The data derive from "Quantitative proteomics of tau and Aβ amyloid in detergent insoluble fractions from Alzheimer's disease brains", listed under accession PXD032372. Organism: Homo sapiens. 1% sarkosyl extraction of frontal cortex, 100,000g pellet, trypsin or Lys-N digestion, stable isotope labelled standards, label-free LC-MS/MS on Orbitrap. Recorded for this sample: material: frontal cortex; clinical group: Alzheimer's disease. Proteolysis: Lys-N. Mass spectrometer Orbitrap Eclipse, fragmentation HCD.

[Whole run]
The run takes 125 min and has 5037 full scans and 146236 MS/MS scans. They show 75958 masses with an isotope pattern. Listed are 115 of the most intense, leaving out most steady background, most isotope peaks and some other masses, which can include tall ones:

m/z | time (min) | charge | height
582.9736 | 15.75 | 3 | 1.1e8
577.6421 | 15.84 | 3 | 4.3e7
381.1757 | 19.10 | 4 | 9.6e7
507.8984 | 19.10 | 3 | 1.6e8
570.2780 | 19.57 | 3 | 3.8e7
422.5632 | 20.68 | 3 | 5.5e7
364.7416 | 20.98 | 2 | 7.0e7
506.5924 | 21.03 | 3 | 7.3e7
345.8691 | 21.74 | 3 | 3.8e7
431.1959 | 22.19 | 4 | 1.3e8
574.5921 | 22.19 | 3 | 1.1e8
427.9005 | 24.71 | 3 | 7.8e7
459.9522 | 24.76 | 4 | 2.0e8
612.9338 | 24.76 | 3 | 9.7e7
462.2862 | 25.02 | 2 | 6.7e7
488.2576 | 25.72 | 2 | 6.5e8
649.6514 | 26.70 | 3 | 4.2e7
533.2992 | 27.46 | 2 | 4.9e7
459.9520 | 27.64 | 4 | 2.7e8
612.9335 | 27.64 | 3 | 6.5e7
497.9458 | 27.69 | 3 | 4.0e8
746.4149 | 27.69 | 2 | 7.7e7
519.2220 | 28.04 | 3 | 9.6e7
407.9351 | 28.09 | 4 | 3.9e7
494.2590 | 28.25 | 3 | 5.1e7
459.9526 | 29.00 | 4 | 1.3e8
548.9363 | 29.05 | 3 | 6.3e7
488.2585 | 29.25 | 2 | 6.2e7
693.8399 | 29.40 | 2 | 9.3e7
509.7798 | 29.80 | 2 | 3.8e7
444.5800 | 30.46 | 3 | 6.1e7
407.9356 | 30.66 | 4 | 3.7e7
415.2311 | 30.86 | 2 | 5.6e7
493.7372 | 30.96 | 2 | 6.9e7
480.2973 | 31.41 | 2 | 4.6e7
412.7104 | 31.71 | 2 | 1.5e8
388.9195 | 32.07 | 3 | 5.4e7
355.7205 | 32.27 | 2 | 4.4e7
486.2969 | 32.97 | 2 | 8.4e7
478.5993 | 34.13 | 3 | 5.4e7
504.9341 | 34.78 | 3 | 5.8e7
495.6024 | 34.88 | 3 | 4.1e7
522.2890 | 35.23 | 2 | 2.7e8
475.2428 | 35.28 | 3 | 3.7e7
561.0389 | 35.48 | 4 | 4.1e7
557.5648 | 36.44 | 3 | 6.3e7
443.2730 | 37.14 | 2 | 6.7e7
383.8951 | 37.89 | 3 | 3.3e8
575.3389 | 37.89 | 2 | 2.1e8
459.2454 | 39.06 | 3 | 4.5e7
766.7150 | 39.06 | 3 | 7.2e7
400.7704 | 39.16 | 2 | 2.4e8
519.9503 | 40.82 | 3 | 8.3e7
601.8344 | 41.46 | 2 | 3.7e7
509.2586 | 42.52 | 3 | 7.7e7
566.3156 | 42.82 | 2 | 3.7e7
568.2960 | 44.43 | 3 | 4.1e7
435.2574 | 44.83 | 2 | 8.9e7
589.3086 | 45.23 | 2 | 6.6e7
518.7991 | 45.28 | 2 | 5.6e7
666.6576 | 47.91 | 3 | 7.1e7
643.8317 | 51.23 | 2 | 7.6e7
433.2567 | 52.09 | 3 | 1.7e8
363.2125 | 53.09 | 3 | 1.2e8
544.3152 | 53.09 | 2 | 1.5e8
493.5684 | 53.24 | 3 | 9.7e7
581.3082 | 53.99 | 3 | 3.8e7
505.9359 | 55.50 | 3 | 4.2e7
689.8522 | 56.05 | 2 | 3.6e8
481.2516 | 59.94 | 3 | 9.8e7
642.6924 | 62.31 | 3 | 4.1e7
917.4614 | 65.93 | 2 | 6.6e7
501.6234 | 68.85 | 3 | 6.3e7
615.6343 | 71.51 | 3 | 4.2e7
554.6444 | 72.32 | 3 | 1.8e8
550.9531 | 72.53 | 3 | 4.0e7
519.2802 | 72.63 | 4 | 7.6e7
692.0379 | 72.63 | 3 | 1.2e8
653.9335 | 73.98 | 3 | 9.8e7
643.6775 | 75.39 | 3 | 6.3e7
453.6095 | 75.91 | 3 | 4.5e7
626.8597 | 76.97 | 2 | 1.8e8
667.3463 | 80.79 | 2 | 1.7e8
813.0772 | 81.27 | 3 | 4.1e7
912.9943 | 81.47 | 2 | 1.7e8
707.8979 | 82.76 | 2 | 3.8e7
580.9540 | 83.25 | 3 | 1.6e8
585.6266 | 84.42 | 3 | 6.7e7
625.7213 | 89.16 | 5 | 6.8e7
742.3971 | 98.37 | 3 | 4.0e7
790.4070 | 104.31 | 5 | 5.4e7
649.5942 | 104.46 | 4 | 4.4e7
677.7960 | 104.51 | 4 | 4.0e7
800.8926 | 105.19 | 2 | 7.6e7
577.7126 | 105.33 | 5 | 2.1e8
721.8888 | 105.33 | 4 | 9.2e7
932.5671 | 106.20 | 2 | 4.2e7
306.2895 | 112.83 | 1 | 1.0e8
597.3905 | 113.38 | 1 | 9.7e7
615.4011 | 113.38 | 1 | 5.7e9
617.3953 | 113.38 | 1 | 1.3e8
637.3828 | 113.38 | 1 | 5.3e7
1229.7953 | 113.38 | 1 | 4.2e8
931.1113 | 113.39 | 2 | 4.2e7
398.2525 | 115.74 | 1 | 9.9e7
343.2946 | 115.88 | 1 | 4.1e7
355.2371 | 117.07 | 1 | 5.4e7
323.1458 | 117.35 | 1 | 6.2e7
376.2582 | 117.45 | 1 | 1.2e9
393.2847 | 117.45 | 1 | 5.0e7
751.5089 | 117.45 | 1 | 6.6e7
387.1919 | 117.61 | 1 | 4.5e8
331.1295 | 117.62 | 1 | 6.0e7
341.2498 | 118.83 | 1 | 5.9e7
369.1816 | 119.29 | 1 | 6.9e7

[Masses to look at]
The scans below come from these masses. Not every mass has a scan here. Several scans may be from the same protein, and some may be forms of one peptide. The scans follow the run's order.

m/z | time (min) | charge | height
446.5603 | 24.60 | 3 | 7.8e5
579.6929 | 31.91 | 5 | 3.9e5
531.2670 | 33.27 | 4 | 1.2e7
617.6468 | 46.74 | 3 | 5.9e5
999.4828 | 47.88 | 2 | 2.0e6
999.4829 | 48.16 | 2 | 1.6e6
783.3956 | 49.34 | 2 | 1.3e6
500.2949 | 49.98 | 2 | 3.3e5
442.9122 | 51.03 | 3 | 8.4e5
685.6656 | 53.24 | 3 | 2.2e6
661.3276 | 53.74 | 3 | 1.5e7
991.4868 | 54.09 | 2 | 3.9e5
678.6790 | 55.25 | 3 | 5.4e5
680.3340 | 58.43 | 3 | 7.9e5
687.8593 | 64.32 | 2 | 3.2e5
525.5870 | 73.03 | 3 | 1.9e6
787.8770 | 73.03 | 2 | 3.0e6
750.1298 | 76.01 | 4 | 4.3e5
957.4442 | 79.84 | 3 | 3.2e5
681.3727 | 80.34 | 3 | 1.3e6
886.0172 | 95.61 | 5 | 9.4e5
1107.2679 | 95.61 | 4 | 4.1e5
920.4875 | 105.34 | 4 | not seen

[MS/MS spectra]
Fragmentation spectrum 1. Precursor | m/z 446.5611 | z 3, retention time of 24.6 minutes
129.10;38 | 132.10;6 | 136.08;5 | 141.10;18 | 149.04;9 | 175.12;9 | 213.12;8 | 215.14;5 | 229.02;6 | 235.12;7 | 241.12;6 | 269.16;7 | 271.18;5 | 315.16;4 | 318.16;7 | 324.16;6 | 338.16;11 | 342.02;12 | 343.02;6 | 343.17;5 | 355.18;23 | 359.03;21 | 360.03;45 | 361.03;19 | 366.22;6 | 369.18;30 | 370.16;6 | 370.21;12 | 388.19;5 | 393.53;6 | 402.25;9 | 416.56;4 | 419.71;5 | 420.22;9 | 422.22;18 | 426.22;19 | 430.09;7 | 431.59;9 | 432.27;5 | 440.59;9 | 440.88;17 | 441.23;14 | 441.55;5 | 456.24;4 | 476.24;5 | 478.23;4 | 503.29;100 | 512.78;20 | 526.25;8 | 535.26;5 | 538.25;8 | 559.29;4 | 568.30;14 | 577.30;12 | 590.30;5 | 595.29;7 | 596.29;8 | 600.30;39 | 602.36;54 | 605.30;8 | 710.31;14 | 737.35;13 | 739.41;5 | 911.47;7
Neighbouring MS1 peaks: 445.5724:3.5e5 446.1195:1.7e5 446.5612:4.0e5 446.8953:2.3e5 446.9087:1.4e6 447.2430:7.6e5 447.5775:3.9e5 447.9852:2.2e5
Leading candidate: KEEIKDDNPHL
Assignment confidence: very strong, 99%
Protein: GrpE protein homolog 1, mitochondrial (GRPEL1, Q9HAV7)
What each peak is: 369.18 b3-H2O | 440.88 p-NH3+++ | 710.31 y6 | 596.29 y10-H2O++ | 605.30 y10++ | 526.25 b9-H2O++ | 269.16 y2 | 595.29 y5 | 241.12 b2-NH3 | 370.16 b3-NH3 | 366.22 y3 | 132.10 y1 | 419.71 y7++ | 476.24 y8++ | 535.26 b9++ | 478.23 b8-NH3++

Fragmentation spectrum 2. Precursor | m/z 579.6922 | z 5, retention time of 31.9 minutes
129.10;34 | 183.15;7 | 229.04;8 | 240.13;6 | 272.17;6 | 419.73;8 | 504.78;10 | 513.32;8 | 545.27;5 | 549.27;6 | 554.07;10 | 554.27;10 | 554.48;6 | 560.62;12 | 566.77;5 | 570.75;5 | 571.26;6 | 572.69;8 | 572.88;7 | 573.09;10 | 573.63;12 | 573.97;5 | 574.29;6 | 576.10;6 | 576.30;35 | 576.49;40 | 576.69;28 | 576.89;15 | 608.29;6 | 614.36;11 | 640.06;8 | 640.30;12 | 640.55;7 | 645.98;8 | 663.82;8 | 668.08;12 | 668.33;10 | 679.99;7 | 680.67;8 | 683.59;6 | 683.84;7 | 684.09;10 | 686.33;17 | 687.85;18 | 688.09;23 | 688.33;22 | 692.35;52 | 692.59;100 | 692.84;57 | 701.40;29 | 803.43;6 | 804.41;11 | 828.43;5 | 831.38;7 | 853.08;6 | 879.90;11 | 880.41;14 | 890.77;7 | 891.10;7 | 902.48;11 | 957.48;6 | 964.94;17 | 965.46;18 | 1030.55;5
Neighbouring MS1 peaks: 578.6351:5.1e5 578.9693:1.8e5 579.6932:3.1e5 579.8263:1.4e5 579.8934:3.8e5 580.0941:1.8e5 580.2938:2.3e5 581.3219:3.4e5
Leading candidate: KPLSERTNSSDSERSPDLGHSTQIPR
Assignment confidence: strong, 90%
Protein: Phosphofurin acidic cluster sorting protein 1 (PACS1, Q6VY07)
What each peak is: 576.30 p-NH3^5 | 701.40 y6 | 686.33 b19+++ | 560.62 y15+++ | 614.36 y5 | 504.78 y9++ | 554.07 y25^5 | 554.27 y25^5 M+1 | 513.32 y4 | 419.73 y7++ | 576.10 p-H2O^5 | 272.17 y2 | 554.48 y25^5 M+2 | 608.29 b11++

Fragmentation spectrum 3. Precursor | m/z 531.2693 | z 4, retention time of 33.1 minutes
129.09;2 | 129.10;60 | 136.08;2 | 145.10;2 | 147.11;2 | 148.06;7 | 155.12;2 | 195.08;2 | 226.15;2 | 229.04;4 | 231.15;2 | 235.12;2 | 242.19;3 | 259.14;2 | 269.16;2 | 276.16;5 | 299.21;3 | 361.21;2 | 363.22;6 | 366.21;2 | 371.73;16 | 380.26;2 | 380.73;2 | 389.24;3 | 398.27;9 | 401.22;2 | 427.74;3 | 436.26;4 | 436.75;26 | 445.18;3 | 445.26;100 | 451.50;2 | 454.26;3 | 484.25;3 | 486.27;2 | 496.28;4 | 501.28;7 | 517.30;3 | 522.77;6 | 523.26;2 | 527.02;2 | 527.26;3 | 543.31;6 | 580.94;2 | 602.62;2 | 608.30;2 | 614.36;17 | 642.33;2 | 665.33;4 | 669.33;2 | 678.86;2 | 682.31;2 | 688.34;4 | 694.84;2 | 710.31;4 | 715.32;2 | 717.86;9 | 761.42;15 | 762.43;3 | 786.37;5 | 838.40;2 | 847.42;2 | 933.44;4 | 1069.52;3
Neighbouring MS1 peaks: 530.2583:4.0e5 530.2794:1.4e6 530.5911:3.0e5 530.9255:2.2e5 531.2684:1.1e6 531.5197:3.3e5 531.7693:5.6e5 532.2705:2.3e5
Against scan 1, the neutral mass is about 784.39 Da heavier. Shared peaks include that scan's y2, y3 and y6.
Leading candidate: KATQC(+57.02)VPKEEIKDDNPHL
Assignment confidence: strong, 90%
Protein: GrpE protein homolog 1, mitochondrial (GRPEL1, Q9HAV7)
What each peak is: 717.86 y12++ | 710.31 y6 | 688.34 b6 | 665.33 y17+++ | 366.21 y3 | 847.42 y14++ | 527.02 p-NH3++++ | 838.40 y7 | 269.16 y2 | 669.33 y11++

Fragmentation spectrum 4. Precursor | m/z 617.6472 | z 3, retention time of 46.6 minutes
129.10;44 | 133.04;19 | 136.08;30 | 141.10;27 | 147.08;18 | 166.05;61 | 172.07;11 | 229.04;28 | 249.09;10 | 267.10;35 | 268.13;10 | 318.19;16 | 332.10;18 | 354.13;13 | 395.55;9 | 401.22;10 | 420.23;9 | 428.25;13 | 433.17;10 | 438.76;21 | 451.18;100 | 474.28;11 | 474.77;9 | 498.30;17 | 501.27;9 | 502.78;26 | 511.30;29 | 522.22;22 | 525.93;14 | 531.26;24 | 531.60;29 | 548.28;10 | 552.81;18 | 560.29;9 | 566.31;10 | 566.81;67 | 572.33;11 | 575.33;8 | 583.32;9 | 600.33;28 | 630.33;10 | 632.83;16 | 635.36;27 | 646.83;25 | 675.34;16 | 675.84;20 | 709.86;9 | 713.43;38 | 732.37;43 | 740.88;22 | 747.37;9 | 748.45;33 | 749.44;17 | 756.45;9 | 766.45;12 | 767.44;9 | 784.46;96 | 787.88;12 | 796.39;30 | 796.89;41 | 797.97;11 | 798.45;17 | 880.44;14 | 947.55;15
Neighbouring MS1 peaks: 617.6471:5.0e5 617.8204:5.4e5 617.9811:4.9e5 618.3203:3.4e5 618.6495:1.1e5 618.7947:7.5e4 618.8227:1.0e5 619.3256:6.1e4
Leading candidate: REIVHIQAGQC(+57.02)GNQIGA
Assignment confidence: weak, 50%
Next best: REIVHLQAGQC(+57.02)GNQIGA [weak, 50%]
I/L variants: identical fragment masses.
Protein: Tubulin beta-4B chain (TUBB4B, P68371) (or a close relative)
What each peak is under the best match: 566.81 b10++ | 732.37 b13++ | 796.89 b14++ M+1 | 748.45 b6 | 796.39 b14++ | 635.36 b5 | 502.78 b9++ | 646.83 b11++ | 438.76 b7++ | 675.84 b12++ M+1 | 133.04 immonium C(cam) | 147.08 y2 | 332.10 C(+57.02)GN internal | 498.30 b4 | 318.19 b5++ | 675.34 b12++ | 947.55 b8 | 787.88 b14-NH3++ | 474.28 b8++

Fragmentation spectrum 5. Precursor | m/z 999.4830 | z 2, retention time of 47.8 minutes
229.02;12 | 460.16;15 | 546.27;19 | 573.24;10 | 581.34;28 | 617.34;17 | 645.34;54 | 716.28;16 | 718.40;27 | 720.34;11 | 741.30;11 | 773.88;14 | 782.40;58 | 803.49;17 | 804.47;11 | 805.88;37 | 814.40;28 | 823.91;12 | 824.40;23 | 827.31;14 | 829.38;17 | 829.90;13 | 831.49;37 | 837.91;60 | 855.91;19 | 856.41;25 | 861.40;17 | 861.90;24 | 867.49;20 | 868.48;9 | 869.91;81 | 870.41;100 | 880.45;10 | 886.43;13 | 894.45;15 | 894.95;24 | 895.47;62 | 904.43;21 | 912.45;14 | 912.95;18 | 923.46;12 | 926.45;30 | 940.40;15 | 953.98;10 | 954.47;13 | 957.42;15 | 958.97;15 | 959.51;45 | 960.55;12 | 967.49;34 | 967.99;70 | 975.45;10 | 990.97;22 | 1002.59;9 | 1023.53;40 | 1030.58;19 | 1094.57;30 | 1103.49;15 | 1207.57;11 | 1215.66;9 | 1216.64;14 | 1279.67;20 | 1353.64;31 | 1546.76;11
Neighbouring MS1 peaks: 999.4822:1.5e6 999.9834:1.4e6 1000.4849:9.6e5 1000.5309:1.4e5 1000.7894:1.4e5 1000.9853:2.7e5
Leading candidate: M(+15.99)REIVHIQAGQC(+57.02)GNQIGA
Assignment confidence: weak, 50%
Next best: M(+15.99)REIVHLQAGQC(+57.02)GNQIGA [weak, 50%]
I/L variants: identical fragment masses.
Protein: Tubulin beta-4B chain (TUBB4B, P68371) (or a close relative)
What each peak is under the best match: 870.41 b15++ M+1 | 869.91 b15++ | 967.99 p-CH4SO++ M+1 | 895.47 b7 | 782.40 b6 | 645.34 b5 | 1023.53 b8 | 831.49 b7-CH4SO | 805.88 b14++ | 967.49 p-CH4SO++ | 1353.64 y13 | 1094.57 b9 | 926.45 b16++ | 581.34 b5-CH4SO | 718.40 b6-CH4SO | 861.90 b15-NH3++ M+1 | 990.97 p-NH3++ | 867.49 a7 | 1279.67 b11 | 546.27 b4 | 1030.58 b9-CH4SO | 617.34 a5 | 861.40 b15-NH3++ | 460.16 QC(+57.02)GN internal | 1103.49 y11 | 720.34 b12++ | 1546.76 b14-CH4SO | 975.45 y10 | 1215.66 b11-CH4SO

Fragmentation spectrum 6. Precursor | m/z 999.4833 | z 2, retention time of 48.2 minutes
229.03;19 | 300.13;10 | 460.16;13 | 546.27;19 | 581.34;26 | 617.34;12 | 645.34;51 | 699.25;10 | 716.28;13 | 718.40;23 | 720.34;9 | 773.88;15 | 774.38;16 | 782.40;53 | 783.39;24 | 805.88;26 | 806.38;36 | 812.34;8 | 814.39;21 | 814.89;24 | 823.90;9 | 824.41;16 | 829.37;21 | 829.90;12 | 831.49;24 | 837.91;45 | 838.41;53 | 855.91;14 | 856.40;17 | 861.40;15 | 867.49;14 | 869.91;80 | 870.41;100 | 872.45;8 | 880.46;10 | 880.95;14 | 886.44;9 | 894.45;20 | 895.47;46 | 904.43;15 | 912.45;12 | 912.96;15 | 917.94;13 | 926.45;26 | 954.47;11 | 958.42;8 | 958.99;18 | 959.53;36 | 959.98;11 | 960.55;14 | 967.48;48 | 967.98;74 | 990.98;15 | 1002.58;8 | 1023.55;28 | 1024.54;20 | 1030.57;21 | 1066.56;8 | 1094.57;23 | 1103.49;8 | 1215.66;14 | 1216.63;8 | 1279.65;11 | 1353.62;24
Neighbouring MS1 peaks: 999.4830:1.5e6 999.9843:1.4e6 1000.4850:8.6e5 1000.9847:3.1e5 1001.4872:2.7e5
Leading candidate: M(+15.99)REIVHIQAGQC(+57.02)GNQIGA
Assignment confidence: weak, 50%
Next best: M(+15.99)REIVHLQAGQC(+57.02)GNQIGA [weak, 50%]
I/L variants: identical fragment masses.
Protein: Tubulin beta-4B chain (TUBB4B, P68371) (or a close relative)
What each peak is under the best match: 870.41 b15++ M+1 | 869.91 b15++ | 967.98 p-CH4SO++ M+1 | 782.40 b6 | 645.34 b5 | 967.48 p-CH4SO++ | 895.47 b7 | 806.38 b14++ M+1 | 1023.55 b8 | 805.88 b14++ | 581.34 b5-CH4SO | 926.45 b16++ | 783.39 y15++ | 1353.62 y13 | 718.40 b6-CH4SO | 1094.57 b9 | 1030.57 b9-CH4SO | 546.27 b4 | 990.98 p-NH3++ | 861.40 b15-NH3++ | 867.49 a7 | 1215.66 b11-CH4SO | 917.94 b16-NH3++ | 460.16 QC(+57.02)GN internal | 617.34 a5 | 1279.65 b11 | 300.13 GNQ internal | 720.34 b12++ | 1103.49 y11 | 958.42 y10-NH3

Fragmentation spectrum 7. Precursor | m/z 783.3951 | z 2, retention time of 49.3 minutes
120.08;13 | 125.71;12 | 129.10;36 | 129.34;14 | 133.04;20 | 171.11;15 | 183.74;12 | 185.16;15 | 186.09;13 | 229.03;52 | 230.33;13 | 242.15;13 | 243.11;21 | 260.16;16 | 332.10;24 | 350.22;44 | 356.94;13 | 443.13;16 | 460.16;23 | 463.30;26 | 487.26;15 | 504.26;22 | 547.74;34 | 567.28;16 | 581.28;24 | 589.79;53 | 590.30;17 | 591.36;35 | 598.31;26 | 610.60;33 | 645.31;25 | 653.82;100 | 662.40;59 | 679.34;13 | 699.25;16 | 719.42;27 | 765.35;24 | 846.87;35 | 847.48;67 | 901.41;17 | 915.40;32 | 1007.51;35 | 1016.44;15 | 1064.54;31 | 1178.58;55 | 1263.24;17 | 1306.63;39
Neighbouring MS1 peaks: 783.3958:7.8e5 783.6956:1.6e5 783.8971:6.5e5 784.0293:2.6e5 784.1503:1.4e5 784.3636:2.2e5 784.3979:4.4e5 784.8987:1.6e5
Leading candidate: IVHIQAGQC(+57.02)GNQIGA
Assignment confidence: weak, 50%
Next best: IVHLQAGQC(+57.02)GNQIGA [weak, 50%]
I/L variants: identical fragment masses.
Protein: Tubulin beta-4B chain (TUBB4B, P68371) (or a close relative)
What each peak is under the best match: 653.82 b12++ | 847.48 b8 | 662.40 b6 | 1178.58 b11 | 589.79 b11++ | 350.22 b3 | 1306.63 b12 | 1007.51 b9 | 591.36 b5 | 1064.54 b10 | 719.42 b7 | 463.30 b4 | 645.31 b12-NH3++ | 581.28 b11-NH3++ | 332.10 C(+57.02)GN internal | 460.16 QC(+57.02)GN internal | 504.26 b9++ | 243.11 NQ internal | 133.04 immonium C(cam) | 260.16 y3 | 185.16 a2 | 171.11 IG internal | 242.15 y3-H2O

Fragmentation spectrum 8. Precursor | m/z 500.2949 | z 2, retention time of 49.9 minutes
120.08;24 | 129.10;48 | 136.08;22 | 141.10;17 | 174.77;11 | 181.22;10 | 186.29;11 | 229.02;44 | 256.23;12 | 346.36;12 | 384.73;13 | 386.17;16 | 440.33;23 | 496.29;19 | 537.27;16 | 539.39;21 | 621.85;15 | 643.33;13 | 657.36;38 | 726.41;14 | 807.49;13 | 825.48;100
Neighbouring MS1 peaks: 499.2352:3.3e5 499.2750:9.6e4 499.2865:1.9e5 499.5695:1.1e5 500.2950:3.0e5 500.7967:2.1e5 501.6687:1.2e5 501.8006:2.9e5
Leading candidate: KLVVVGDGGVG
Assignment confidence: strong, 90%
Protein: Ras-related protein M-Ras (MRAS, O14807)
What each peak is: 825.48 b9 | 440.33 b4 | 539.39 b5 | 386.17 y5-H2O | 807.49 b9-H2O | 384.73 b8++

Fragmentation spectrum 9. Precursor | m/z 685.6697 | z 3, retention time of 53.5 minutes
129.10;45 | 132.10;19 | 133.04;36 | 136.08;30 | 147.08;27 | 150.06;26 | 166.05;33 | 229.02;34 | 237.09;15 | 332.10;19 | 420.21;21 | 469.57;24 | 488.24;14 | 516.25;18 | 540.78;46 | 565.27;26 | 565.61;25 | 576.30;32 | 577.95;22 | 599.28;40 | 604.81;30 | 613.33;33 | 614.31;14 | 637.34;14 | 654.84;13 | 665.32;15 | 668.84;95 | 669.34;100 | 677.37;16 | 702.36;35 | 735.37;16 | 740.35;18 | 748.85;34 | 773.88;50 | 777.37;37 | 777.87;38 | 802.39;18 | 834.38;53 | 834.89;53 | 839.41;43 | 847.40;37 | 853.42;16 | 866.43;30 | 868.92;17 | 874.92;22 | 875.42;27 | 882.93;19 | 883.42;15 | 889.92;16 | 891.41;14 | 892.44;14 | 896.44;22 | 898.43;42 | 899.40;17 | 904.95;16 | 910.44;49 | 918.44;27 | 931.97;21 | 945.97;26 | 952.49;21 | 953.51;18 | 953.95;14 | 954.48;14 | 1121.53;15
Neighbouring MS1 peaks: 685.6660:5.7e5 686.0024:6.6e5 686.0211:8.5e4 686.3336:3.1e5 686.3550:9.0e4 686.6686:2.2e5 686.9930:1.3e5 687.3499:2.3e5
Leading candidate: M(+15.99)RE(+57.02)IVHIQAGQC(+57.02)GNQIGA
Assignment confidence: very weak, 15%
Next best: M(+15.99)RE(+57.02)IVHLQAGQC(+57.02)GNQIGA [very weak, 15%]
I/L variants: identical fragment masses.
Protein: Tubulin beta-4B chain (TUBB4B, P68371) (or a close relative), if the peptide is right
What each peak is under the best match: 669.34 b11++ M+1 | 668.84 b11++ | 834.38 b14++ | 540.78 b8++ | 839.41 b6 | 898.43 b15++ | 777.87 b13++ M+1 | 777.37 b13++ | 133.04 immonium C(cam) | 702.36 b5 | 748.85 b12++ | 576.30 b9++ | 604.81 b10++ | 147.08 y2 | 945.97 b16-H2O++ | 952.49 b7 | 420.21 b6++ | 332.10 C(+57.02)GN internal | 740.35 b12-NH3++ | 889.92 b15-NH3++ | 237.09 b3-NH3++ | 954.48 y17++

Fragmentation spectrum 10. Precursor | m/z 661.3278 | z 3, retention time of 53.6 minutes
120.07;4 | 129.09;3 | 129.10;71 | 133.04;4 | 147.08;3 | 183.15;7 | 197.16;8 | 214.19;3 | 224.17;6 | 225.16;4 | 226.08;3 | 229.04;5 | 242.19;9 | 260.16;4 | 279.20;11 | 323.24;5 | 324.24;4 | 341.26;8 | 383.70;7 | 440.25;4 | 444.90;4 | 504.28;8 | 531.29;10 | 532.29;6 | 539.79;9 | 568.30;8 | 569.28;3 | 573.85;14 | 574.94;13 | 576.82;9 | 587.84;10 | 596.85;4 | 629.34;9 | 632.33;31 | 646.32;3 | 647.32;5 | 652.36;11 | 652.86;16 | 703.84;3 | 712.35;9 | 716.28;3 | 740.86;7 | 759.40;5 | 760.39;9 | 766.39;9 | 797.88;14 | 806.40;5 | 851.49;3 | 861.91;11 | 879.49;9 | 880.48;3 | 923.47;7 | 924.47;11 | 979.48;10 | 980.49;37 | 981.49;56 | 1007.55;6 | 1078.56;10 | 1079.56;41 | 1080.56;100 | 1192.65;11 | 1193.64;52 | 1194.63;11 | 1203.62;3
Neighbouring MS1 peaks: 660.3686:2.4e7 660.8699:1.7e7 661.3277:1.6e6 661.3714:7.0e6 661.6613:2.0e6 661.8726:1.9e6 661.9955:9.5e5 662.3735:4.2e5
Leading candidate: MREIVHIQAGQC(+57.02)GNQIGA
Assignment confidence: weak, 50%
Next best: MREIVHLQAGQC(+57.02)GNQIGA [weak, 50%]
I/L variants: identical fragment masses.
Protein: Tubulin beta-4B chain (TUBB4B, P68371) (or a close relative)
What each peak is under the best match: 632.33 b11++ | 797.88 b14++ | 861.91 b15++ | 766.39 b6 | 539.79 b9++ | 712.35 b12++ | 879.49 b7 | 629.34 b5 | 504.28 b8++ | 568.30 b10++ | 740.86 b13++ | 383.70 b6++ | 1007.55 b8 | 440.25 b7++ | 133.04 immonium C(cam) | 260.16 y3 | 147.08 y2 | 851.49 a7 | 703.84 b12-NH3++
Probable co-eluting peptide: KLVGYLDRNLE (2+), giving 242.19 b2 | 341.26 b3 | 531.29 y4 | 646.32 y5 | 759.40 y6 | 979.48 y8

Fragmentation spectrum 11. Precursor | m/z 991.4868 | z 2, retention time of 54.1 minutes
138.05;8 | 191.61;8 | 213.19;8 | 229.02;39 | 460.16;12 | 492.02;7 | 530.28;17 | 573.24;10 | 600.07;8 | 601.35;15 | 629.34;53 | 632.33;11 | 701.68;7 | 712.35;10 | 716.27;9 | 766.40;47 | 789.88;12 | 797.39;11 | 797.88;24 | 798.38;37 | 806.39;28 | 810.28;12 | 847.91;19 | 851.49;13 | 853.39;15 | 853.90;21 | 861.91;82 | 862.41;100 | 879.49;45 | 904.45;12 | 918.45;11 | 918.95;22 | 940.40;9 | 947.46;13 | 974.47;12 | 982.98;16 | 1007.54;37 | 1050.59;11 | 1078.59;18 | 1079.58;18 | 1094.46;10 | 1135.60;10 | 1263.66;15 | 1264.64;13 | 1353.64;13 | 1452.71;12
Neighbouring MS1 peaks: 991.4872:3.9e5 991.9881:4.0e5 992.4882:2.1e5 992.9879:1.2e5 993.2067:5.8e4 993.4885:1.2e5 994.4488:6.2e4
Leading candidate: MREIVHIQAGQC(+57.02)GNQIGA
Assignment confidence: weak, 50%
Next best: MREIVHLQAGQC(+57.02)GNQIGA [weak, 50%]
I/L variants: identical fragment masses.
Protein: Tubulin beta-4B chain (TUBB4B, P68371) (or a close relative)
What each peak is under the best match: 862.41 b15++ M+1 | 861.91 b15++ | 629.34 b5 | 766.40 b6 | 879.49 b7 | 1007.54 b8 | 798.38 b14++ M+1 | 797.88 b14++ | 918.95 b16++ M+1 | 847.91 y16++ | 1078.59 b9 | 530.28 b4 | 982.98 p-NH3++ | 601.35 a5 | 1263.66 b11 | 853.39 b15-NH3++ | 851.49 a7 | 1353.64 y13 | 1452.71 y14 | 460.16 QC(+57.02)GN internal | 918.45 b16++ | 632.33 b11++ | 1050.59 a9 | 712.35 b12++ | 1135.60 b10

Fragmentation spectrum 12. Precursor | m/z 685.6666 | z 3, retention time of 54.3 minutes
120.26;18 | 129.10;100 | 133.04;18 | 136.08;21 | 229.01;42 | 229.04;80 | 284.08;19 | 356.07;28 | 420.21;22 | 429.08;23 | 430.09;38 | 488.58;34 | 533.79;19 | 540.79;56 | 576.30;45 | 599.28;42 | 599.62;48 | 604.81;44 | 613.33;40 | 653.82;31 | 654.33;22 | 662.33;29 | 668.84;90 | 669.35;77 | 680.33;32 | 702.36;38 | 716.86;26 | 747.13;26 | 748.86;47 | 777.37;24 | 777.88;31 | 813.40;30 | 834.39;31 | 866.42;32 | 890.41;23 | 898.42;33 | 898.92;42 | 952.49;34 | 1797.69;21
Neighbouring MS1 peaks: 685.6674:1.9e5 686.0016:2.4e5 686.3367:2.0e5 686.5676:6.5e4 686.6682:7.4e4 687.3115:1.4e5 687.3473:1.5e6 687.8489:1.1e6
Leading candidate: M(+15.99)RE(+57.02)IVHIQAGQC(+57.02)GNQIGA
Assignment confidence: very weak, 35%
Next best: (+57.02)-M(+15.99)REIVHIQAGQC(+57.02)GNQIGA [very weak, 15%]; (+57.02)-M(+15.99)REIVHLQAGQC(+57.02)GNQIGA [very weak, 15%]
Protein: Tubulin beta-4B chain (TUBB4B, P68371) (or a close relative), if the peptide is right
What each peak is under the best match: 668.84 b11++ | 540.79 b8++ | 748.86 b12++ | 576.30 b9++ | 604.81 b10++ | 898.92 b15++ M+1 | 702.36 b5 | 952.49 b7 | 898.42 b15++ | 777.88 b13++ M+1 | 834.39 b14++ | 777.37 b13++ | 420.21 b6++ | 133.04 immonium C(cam)

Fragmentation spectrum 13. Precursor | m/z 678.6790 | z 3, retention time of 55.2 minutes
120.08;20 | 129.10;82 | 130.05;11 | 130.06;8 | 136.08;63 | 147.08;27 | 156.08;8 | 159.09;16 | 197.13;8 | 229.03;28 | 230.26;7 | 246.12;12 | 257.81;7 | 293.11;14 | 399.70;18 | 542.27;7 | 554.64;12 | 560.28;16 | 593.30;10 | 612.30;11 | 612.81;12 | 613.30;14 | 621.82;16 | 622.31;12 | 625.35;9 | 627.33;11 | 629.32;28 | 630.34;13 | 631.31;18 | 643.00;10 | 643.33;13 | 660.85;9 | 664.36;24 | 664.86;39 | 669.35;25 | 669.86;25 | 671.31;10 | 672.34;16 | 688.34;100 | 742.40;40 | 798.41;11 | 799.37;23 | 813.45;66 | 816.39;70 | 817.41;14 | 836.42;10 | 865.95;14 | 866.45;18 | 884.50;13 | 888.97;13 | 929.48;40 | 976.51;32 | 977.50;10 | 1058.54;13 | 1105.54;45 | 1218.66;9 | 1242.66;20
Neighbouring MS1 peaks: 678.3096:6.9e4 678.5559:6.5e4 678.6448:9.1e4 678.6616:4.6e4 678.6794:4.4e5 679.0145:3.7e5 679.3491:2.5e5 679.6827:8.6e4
Leading candidate: KTAEAQLAYELQGAREQQ
Assignment confidence: very strong, 99%
Protein: Flotillin-2 (FLOT2, Q14254)
What each peak is: 688.34 y6 | 816.39 y7 | 813.45 b8 | 136.08 immonium Y | 1105.54 b10 | 929.48 y8 | 742.40 b7 | 664.86 b12-H2O++ | 976.51 b9 | 629.32 b6 | 147.08 y1 | 799.37 y7-NH3 | 631.31 y5 | 399.70 y7-H2O++ | 560.28 y4 | 293.11 YE internal | 613.30 y5-H2O | 1058.54 y9 | 612.30 b6-NH3 | 130.05 y1-NH3 | 671.31 y6-NH3 | 542.27 y4-H2O

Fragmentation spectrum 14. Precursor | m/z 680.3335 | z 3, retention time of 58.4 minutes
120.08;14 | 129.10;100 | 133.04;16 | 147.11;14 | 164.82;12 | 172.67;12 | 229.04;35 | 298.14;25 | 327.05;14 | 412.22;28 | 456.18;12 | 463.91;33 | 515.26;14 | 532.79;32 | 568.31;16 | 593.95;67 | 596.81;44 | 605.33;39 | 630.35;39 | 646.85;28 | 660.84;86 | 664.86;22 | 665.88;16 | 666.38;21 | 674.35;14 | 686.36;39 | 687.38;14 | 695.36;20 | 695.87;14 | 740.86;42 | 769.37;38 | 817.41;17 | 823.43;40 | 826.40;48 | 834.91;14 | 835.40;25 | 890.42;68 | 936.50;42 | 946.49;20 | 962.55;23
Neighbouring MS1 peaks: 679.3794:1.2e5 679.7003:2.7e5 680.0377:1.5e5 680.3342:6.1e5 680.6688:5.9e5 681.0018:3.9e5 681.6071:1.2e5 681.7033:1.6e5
Leading candidate: MRE(+57.02)IVHIQAGQC(+57.02)GNQIGA
Assignment confidence: very weak, 25%
Next best: (+57.02)-MREIVHIQAGQC(+57.02)GNQIGA [very weak, 15%]; (+57.02)-MREIVHLQAGQC(+57.02)GNQIGA [very weak, 15%]; M(+57.02)REIVHIQAGQC(+57.02)GNQIGA [very weak, 10%]
Protein: Tubulin beta-4B chain (TUBB4B, P68371) (or a close relative), if the peptide is right
What each peak is under the best match: 660.84 b11++ | 890.42 b15++ | 826.40 b14++ | 596.81 b10++ | 740.86 b12++ | 936.50 b7 | 823.43 b6 | 686.36 b5 | 769.37 b13++ | 532.79 b8++ | 412.22 b6++ | 133.04 immonium C(cam) | 568.31 b9++

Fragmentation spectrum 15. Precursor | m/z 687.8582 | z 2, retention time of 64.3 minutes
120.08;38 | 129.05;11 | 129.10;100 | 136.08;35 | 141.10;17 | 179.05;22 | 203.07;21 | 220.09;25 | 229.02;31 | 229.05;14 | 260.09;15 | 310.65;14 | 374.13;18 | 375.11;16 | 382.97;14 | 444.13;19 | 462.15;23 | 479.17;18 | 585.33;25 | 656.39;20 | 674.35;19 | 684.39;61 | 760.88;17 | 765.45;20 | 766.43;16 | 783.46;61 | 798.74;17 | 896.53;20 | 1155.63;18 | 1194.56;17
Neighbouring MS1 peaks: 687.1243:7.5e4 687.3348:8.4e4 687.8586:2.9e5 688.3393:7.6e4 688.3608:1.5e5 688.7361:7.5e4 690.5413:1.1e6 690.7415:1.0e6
Leading candidate: KVDEIVVLSGDNS
Assignment confidence: strong, 90%
Protein: Flotillin-2 (FLOT2, Q14254)
What each peak is: 783.46 b7 | 684.39 b6 | 585.33 b5 | 220.09 y2 | 462.15 y5-NH3 | 203.07 y2-NH3 | 896.53 b8 | 765.45 b7-H2O | 479.17 y5 | 1155.63 b11 | 374.13 y4-H2O | 375.11 y4-NH3 | 766.43 b7-NH3 | 260.09 SGD internal

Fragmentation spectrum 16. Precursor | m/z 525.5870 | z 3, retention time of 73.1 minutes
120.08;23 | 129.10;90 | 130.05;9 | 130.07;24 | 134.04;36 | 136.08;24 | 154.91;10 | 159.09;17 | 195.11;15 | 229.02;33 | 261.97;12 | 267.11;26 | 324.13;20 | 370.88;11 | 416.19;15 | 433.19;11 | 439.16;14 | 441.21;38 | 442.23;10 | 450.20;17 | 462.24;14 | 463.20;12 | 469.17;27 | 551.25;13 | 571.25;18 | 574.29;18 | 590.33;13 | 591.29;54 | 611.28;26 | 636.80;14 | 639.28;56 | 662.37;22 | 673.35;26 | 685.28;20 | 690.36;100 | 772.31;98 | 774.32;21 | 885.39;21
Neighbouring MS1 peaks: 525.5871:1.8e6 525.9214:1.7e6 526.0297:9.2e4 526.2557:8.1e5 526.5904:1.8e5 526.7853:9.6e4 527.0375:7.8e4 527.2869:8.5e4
Leading candidate: KFWEVISDEHGID
Assignment confidence: very strong, 99%
Protein: Tubulin beta-4B chain (TUBB4B, P68371) (or a close relative)
What each peak is: 690.36 b5 | 772.31 y7 | 591.29 b4 | 441.21 y4 | 134.04 y1 | 469.17 SDEH internal | 267.11 EH internal | 120.08 immonium F | 885.39 y8 | 685.28 y6 | 324.13 EHG internal | 159.09 immonium W | 462.24 b3 | 439.16 DEHG internal | 463.20 FWE internal

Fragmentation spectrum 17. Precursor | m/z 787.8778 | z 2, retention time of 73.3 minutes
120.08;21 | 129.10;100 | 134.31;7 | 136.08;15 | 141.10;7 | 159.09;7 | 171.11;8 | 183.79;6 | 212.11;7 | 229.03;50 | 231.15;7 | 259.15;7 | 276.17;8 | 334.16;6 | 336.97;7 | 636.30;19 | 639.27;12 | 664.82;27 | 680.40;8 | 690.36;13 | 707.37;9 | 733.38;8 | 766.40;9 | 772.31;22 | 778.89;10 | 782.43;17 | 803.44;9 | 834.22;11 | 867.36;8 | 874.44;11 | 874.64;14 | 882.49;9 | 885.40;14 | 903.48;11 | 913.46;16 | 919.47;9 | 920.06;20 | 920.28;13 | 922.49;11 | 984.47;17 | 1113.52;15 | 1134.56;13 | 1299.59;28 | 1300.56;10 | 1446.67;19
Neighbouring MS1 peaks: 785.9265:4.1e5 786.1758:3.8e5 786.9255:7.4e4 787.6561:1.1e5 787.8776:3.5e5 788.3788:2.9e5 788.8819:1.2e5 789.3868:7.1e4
The same neutral mass as scan 16, at another charge and at about the same time. The peaks in common include that scan's b5, y7 and y8.
Leading candidate: KFWEVISDEHGID
Assignment confidence: very strong, 99%
Protein: Tubulin beta-4B chain (TUBB4B, P68371) (or a close relative)
What each peak is: 1299.59 y11 | 664.82 b11++ | 772.31 y7 | 120.08 immonium F | 1446.67 y12 | 636.30 b10++ | 984.47 y9 | 1113.52 y10 | 885.40 y8 | 690.36 b5 | 1134.56 b9 | 803.44 b6 | 276.17 b2 | 159.09 immonium W | 259.15 b2-NH3

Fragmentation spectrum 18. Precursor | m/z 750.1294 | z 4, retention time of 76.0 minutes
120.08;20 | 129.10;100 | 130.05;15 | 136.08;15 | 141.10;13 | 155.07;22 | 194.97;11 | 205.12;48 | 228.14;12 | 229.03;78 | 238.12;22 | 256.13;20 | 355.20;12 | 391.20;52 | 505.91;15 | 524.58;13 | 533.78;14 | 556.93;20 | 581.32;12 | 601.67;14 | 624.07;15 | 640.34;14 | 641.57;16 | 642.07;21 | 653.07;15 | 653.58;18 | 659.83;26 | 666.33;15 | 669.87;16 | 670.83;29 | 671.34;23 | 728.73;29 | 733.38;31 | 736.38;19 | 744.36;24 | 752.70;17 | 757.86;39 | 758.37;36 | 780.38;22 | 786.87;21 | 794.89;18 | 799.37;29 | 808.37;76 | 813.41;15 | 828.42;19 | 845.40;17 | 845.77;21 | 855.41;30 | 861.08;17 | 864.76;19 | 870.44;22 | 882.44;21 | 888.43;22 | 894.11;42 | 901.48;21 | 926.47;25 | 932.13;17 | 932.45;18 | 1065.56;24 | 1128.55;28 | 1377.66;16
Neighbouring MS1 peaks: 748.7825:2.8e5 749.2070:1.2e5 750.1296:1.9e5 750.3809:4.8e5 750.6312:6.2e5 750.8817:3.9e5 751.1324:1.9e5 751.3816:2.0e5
Leading candidate: KFDPYEHEALFHTPVEGKEPGTVALVS
Assignment confidence: strong, 90%
Protein: GrpE protein homolog 1, mitochondrial (GRPEL1, Q9HAV7)
What each peak is: 808.37 b13++ | 391.20 b3 | 205.12 y2 | 894.11 b24+++ | 757.86 b12++ | 799.37 b13-H2O++ | 238.12 PGT-H2O internal | 870.44 b23+++ | 256.13 PGT internal | 120.08 immonium F | 1377.66 b11 | 136.08 immonium Y | 355.20 KEP internal

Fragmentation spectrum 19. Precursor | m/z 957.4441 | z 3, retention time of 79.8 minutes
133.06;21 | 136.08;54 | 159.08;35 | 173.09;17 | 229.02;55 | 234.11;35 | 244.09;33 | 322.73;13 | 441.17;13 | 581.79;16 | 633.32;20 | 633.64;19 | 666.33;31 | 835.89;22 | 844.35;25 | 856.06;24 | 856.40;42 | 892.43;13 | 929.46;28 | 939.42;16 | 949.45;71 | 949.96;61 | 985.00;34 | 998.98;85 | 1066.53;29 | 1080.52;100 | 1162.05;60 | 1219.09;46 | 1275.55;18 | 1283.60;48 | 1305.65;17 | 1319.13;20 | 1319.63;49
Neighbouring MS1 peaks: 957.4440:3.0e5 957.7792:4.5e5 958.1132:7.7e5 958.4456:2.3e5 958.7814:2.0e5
Leading candidate: PTGTYHGDSDLQLERINVYYNEATGG
Assignment confidence: strong, 90%
Protein: Tubulin beta-4B chain (TUBB4B, P68371) (or a close relative)
What each peak is: 1080.52 b19++ | 998.98 b18++ | 949.45 b17++ | 1162.05 b20++ | 136.08 immonium Y | 1319.63 b23++ M+1 | 1283.60 b22++ | 1219.09 b21++ | 234.11 y3 | 159.08 TG internal | 244.09 NE internal | 835.89 b15++ | 133.06 y2 | 1319.13 b23++ | 173.09 AT internal | 892.43 b16++

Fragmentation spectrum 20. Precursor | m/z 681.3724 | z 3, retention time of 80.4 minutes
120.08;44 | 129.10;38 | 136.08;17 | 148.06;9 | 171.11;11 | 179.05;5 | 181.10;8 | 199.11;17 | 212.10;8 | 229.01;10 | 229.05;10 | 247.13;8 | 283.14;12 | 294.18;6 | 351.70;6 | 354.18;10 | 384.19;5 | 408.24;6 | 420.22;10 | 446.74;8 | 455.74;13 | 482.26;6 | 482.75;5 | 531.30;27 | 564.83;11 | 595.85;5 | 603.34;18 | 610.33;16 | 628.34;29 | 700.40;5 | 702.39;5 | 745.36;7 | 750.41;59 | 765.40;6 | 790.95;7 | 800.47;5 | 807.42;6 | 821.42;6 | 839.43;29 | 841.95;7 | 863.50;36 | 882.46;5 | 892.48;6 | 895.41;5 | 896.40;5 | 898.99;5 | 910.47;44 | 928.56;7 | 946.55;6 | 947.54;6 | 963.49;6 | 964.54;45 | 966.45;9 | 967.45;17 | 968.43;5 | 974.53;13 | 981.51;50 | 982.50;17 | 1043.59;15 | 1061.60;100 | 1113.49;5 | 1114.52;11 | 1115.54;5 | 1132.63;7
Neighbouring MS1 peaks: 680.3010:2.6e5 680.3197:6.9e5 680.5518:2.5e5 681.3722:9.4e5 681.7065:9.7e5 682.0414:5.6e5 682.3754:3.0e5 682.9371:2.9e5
Leading candidate: KAQQATPGGAAPTIFSRILD
Assignment confidence: very strong, 99%
Protein: Adenosine 5'-monophosphoramidase HINT2 (HINT2, Q9BX68)
What each peak is: 1061.60 y9 | 750.41 y6 | 981.51 b11 | 964.54 y8 | 120.08 immonium F | 910.47 b10 | 863.50 y7 | 839.43 b9 | 628.34 b6 | 531.30 y9++ | 603.34 y5 | 199.11 TP internal | 610.33 b6-H2O | 1043.59 y9-H2O | 455.74 b10++ | 283.14 PGGA internal | 171.11 TP-CO internal | 420.22 b9++ | 354.18 PGGAA internal | 446.74 b10-H2O++ | 212.10 PGG internal | 181.10 TP-H2O internal | 247.13 y2 | 841.95 b17++ | 1132.63 y10 | 482.26 b11-H2O++ | 963.49 b11-H2O | 821.42 b9-H2O | 702.39 PTIFSR internal | 482.75 b11-NH3++

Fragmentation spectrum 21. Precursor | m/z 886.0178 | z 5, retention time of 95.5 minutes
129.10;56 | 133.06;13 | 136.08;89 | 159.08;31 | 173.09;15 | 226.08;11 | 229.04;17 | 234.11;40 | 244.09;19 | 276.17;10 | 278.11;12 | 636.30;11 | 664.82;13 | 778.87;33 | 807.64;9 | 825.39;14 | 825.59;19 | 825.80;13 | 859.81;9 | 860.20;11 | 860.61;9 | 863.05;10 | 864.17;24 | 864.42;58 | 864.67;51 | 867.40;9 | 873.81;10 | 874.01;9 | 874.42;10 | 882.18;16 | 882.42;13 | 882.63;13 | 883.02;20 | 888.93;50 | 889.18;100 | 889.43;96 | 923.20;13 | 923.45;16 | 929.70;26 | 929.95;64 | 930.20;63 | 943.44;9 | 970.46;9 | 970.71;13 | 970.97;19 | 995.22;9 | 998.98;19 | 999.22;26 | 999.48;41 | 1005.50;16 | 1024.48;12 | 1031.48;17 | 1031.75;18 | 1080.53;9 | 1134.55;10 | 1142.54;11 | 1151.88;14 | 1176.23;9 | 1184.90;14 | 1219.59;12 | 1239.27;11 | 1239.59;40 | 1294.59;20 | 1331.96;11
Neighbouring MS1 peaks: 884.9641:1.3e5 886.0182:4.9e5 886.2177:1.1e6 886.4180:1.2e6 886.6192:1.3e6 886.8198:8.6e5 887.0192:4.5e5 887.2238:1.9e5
Against scan 17, this peptide measures about 2851.31 Da heavier. Shared peaks include scan 17's b2, b9, b10++ and b11++.
Leading candidate: KFWEVISDEHGIDPTGTYHGDSDLQLERINVYYNEATGG
Assignment confidence: strong, 90%
Protein: Tubulin beta-4B chain (TUBB4B, P68371) (or a close relative)
What each peak is: 136.08 immonium Y | 234.11 y3 | 778.87 b13++ | 1005.50 b8 | 1184.90 b31+++ | 1151.88 b30+++ | 133.06 y2 | 882.42 p-H2O^5 | 882.63 p-H2O^5 M+1 | 664.82 b11++ | 636.30 b10++ | 1239.27 b32+++ | 276.17 b2 | 1134.55 b9 | 863.05 b23+++ | 943.44 b25+++

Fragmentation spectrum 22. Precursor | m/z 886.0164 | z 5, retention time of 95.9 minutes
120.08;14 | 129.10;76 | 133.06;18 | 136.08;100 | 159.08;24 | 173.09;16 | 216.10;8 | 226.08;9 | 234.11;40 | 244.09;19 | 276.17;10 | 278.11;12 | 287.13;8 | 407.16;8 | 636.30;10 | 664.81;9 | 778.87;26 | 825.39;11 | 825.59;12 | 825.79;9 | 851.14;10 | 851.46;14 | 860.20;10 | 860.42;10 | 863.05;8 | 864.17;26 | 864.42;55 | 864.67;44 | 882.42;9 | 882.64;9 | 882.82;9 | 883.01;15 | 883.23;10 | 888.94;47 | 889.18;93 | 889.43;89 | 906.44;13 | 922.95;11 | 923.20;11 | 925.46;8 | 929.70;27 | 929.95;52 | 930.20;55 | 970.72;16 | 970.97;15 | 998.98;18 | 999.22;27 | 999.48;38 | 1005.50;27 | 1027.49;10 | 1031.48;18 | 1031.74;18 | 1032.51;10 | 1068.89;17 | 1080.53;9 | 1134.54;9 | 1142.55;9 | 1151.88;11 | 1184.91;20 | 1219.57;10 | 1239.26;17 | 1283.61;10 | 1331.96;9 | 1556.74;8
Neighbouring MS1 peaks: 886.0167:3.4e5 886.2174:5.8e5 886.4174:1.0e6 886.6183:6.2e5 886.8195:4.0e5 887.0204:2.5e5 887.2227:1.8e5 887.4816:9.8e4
The same precursor as scan 21 and at about the same time. Recurring here: that scan's b11++, b13++, b23+++, b30+++, b31+++, b32+++, y2 and y3.
Leading candidate: KFWEVISDEHGIDPTGTYHGDSDLQLERINVYYNEATGG
Assignment confidence: strong, 90%
Protein: Tubulin beta-4B chain (TUBB4B, P68371) (or a close relative)
What each peak is: 136.08 immonium Y | 234.11 y3 | 1005.50 b8 | 778.87 b13++ | 1184.91 b31+++ | 133.06 y2 | 1239.26 b32+++ | 120.08 immonium F | 906.44 b16++ | 1151.88 b30+++ | 636.30 b10++ | 276.17 b2 | 1134.54 b9 | 664.81 b11++ | 863.05 b23+++ | 216.10 y3-H2O | 1556.74 b13 | 287.13 y4-H2O | 407.16 YNE internal

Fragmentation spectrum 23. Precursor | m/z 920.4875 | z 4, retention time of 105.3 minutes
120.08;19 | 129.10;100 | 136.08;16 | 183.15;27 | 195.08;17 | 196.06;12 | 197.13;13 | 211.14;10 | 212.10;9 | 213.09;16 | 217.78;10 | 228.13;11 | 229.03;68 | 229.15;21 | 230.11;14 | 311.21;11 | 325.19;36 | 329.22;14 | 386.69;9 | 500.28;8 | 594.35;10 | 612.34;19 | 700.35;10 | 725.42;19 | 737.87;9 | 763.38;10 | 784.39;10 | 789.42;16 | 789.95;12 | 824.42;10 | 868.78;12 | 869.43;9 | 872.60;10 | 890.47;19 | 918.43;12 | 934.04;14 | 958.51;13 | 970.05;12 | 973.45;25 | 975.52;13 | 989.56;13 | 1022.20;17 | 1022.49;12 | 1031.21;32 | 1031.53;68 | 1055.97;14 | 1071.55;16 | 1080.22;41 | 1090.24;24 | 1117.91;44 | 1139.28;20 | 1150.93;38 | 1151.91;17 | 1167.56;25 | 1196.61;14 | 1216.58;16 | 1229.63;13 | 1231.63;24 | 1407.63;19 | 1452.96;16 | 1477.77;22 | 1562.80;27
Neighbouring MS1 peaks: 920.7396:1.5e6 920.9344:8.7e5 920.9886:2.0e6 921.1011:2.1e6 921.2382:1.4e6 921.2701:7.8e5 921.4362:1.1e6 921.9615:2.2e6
Leading candidate: KSLPADILYEDQQC(+57.02)LVFRDVAPQAPVHFLVIP
Assignment confidence: strong, 90%
Protein: Adenosine 5'-monophosphoramidase HINT2 (HINT2, Q9BX68)
What each peak is: 1117.91 b29+++ | 1080.22 b28+++ | 1150.93 b30+++ | 1231.63 b21++ | 1477.77 b26++ | 229.15 y2 | 725.42 b7 | 120.08 immonium F | 612.34 b6 | 136.08 immonium Y | 329.22 b3 | 311.21 b3-H2O | 211.14 y2-H2O

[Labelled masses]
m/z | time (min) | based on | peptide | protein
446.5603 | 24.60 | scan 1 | KEEIKDDNPHL | GRPEL1
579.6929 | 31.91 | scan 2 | KPLSERTNSSDSERSPDLGHSTQIPR | PACS1
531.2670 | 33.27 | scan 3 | KATQC(+57.02)VPKEEIKDDNPHL | GRPEL1
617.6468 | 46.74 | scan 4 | REIVHIQAGQC(+57.02)GNQIGA (I or L uncertain) | TUBB4B (or a close relative)
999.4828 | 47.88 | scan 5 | M(+15.99)REIVHIQAGQC(+57.02)GNQIGA (I or L uncertain) | TUBB4B (or a close relative)
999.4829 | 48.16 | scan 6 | M(+15.99)REIVHIQAGQC(+57.02)GNQIGA (I or L uncertain) | TUBB4B (or a close relative)
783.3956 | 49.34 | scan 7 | IVHIQAGQC(+57.02)GNQIGA (I or L uncertain) | TUBB4B (or a close relative)
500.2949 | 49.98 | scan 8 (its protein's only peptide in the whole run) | KLVVVGDGGVG | MRAS (rests on one peptide)
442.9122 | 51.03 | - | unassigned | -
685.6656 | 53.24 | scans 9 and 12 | M(+15.99)RE(+57.02)IVHIQAGQC(+57.02)GNQIGA (only a guess) | TUBB4B (or a close relative), if the peptide is right
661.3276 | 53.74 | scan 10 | MREIVHIQAGQC(+57.02)GNQIGA (I or L uncertain) | TUBB4B (or a close relative)
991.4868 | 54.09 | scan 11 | MREIVHIQAGQC(+57.02)GNQIGA (I or L uncertain) | TUBB4B (or a close relative)
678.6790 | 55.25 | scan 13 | KTAEAQLAYELQGAREQQ | FLOT2
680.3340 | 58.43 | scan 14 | MRE(+57.02)IVHIQAGQC(+57.02)GNQIGA (only a guess) | TUBB4B (or a close relative), if the peptide is right
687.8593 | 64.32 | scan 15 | KVDEIVVLSGDNS | FLOT2
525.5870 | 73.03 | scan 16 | KFWEVISDEHGID | TUBB4B (or a close relative)
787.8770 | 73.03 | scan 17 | KFWEVISDEHGID | TUBB4B (or a close relative)
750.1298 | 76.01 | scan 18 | KFDPYEHEALFHTPVEGKEPGTVALVS | GRPEL1
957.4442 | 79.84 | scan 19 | PTGTYHGDSDLQLERINVYYNEATGG | TUBB4B (or a close relative)
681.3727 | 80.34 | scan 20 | KAQQATPGGAAPTIFSRILD | HINT2
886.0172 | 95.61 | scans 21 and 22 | KFWEVISDEHGIDPTGTYHGDSDLQLERINVYYNEATGG | TUBB4B (or a close relative)
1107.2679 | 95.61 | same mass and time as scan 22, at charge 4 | KFWEVISDEHGIDPTGTYHGDSDLQLERINVYYNEATGG | TUBB4B (or a close relative)
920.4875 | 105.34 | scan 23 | KSLPADILYEDQQC(+57.02)LVFRDVAPQAPVHFLVIP | HINT2

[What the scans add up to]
- Scans 1, 3 and 18: 3 peptides of GrpE protein homolog 1, mitochondrial (GRPEL1, Q9HAV7). These scans cover residues 120-137 and 169-195 of its 217 residues.
- Scans 4, 5, 6, 7, 10, 11, 16, 17, 19, 21 and 22: 6 peptides of Tubulin beta-4B chain (TUBB4B, P68371). These scans cover residues 1-57 of its 445 residues. Each could also come from a close relative. Scans 9, 12 and 14 may belong here too.
- Scans 13 and 15: 2 peptides of Flotillin-2 (FLOT2, Q14254). These scans cover residues 233-250 and 377-389 of its 428 residues.
- Scans 20 and 23: 2 peptides of Adenosine 5'-monophosphoramidase HINT2 (HINT2, Q9BX68). These scans cover residues 42-93 of its 163 residues.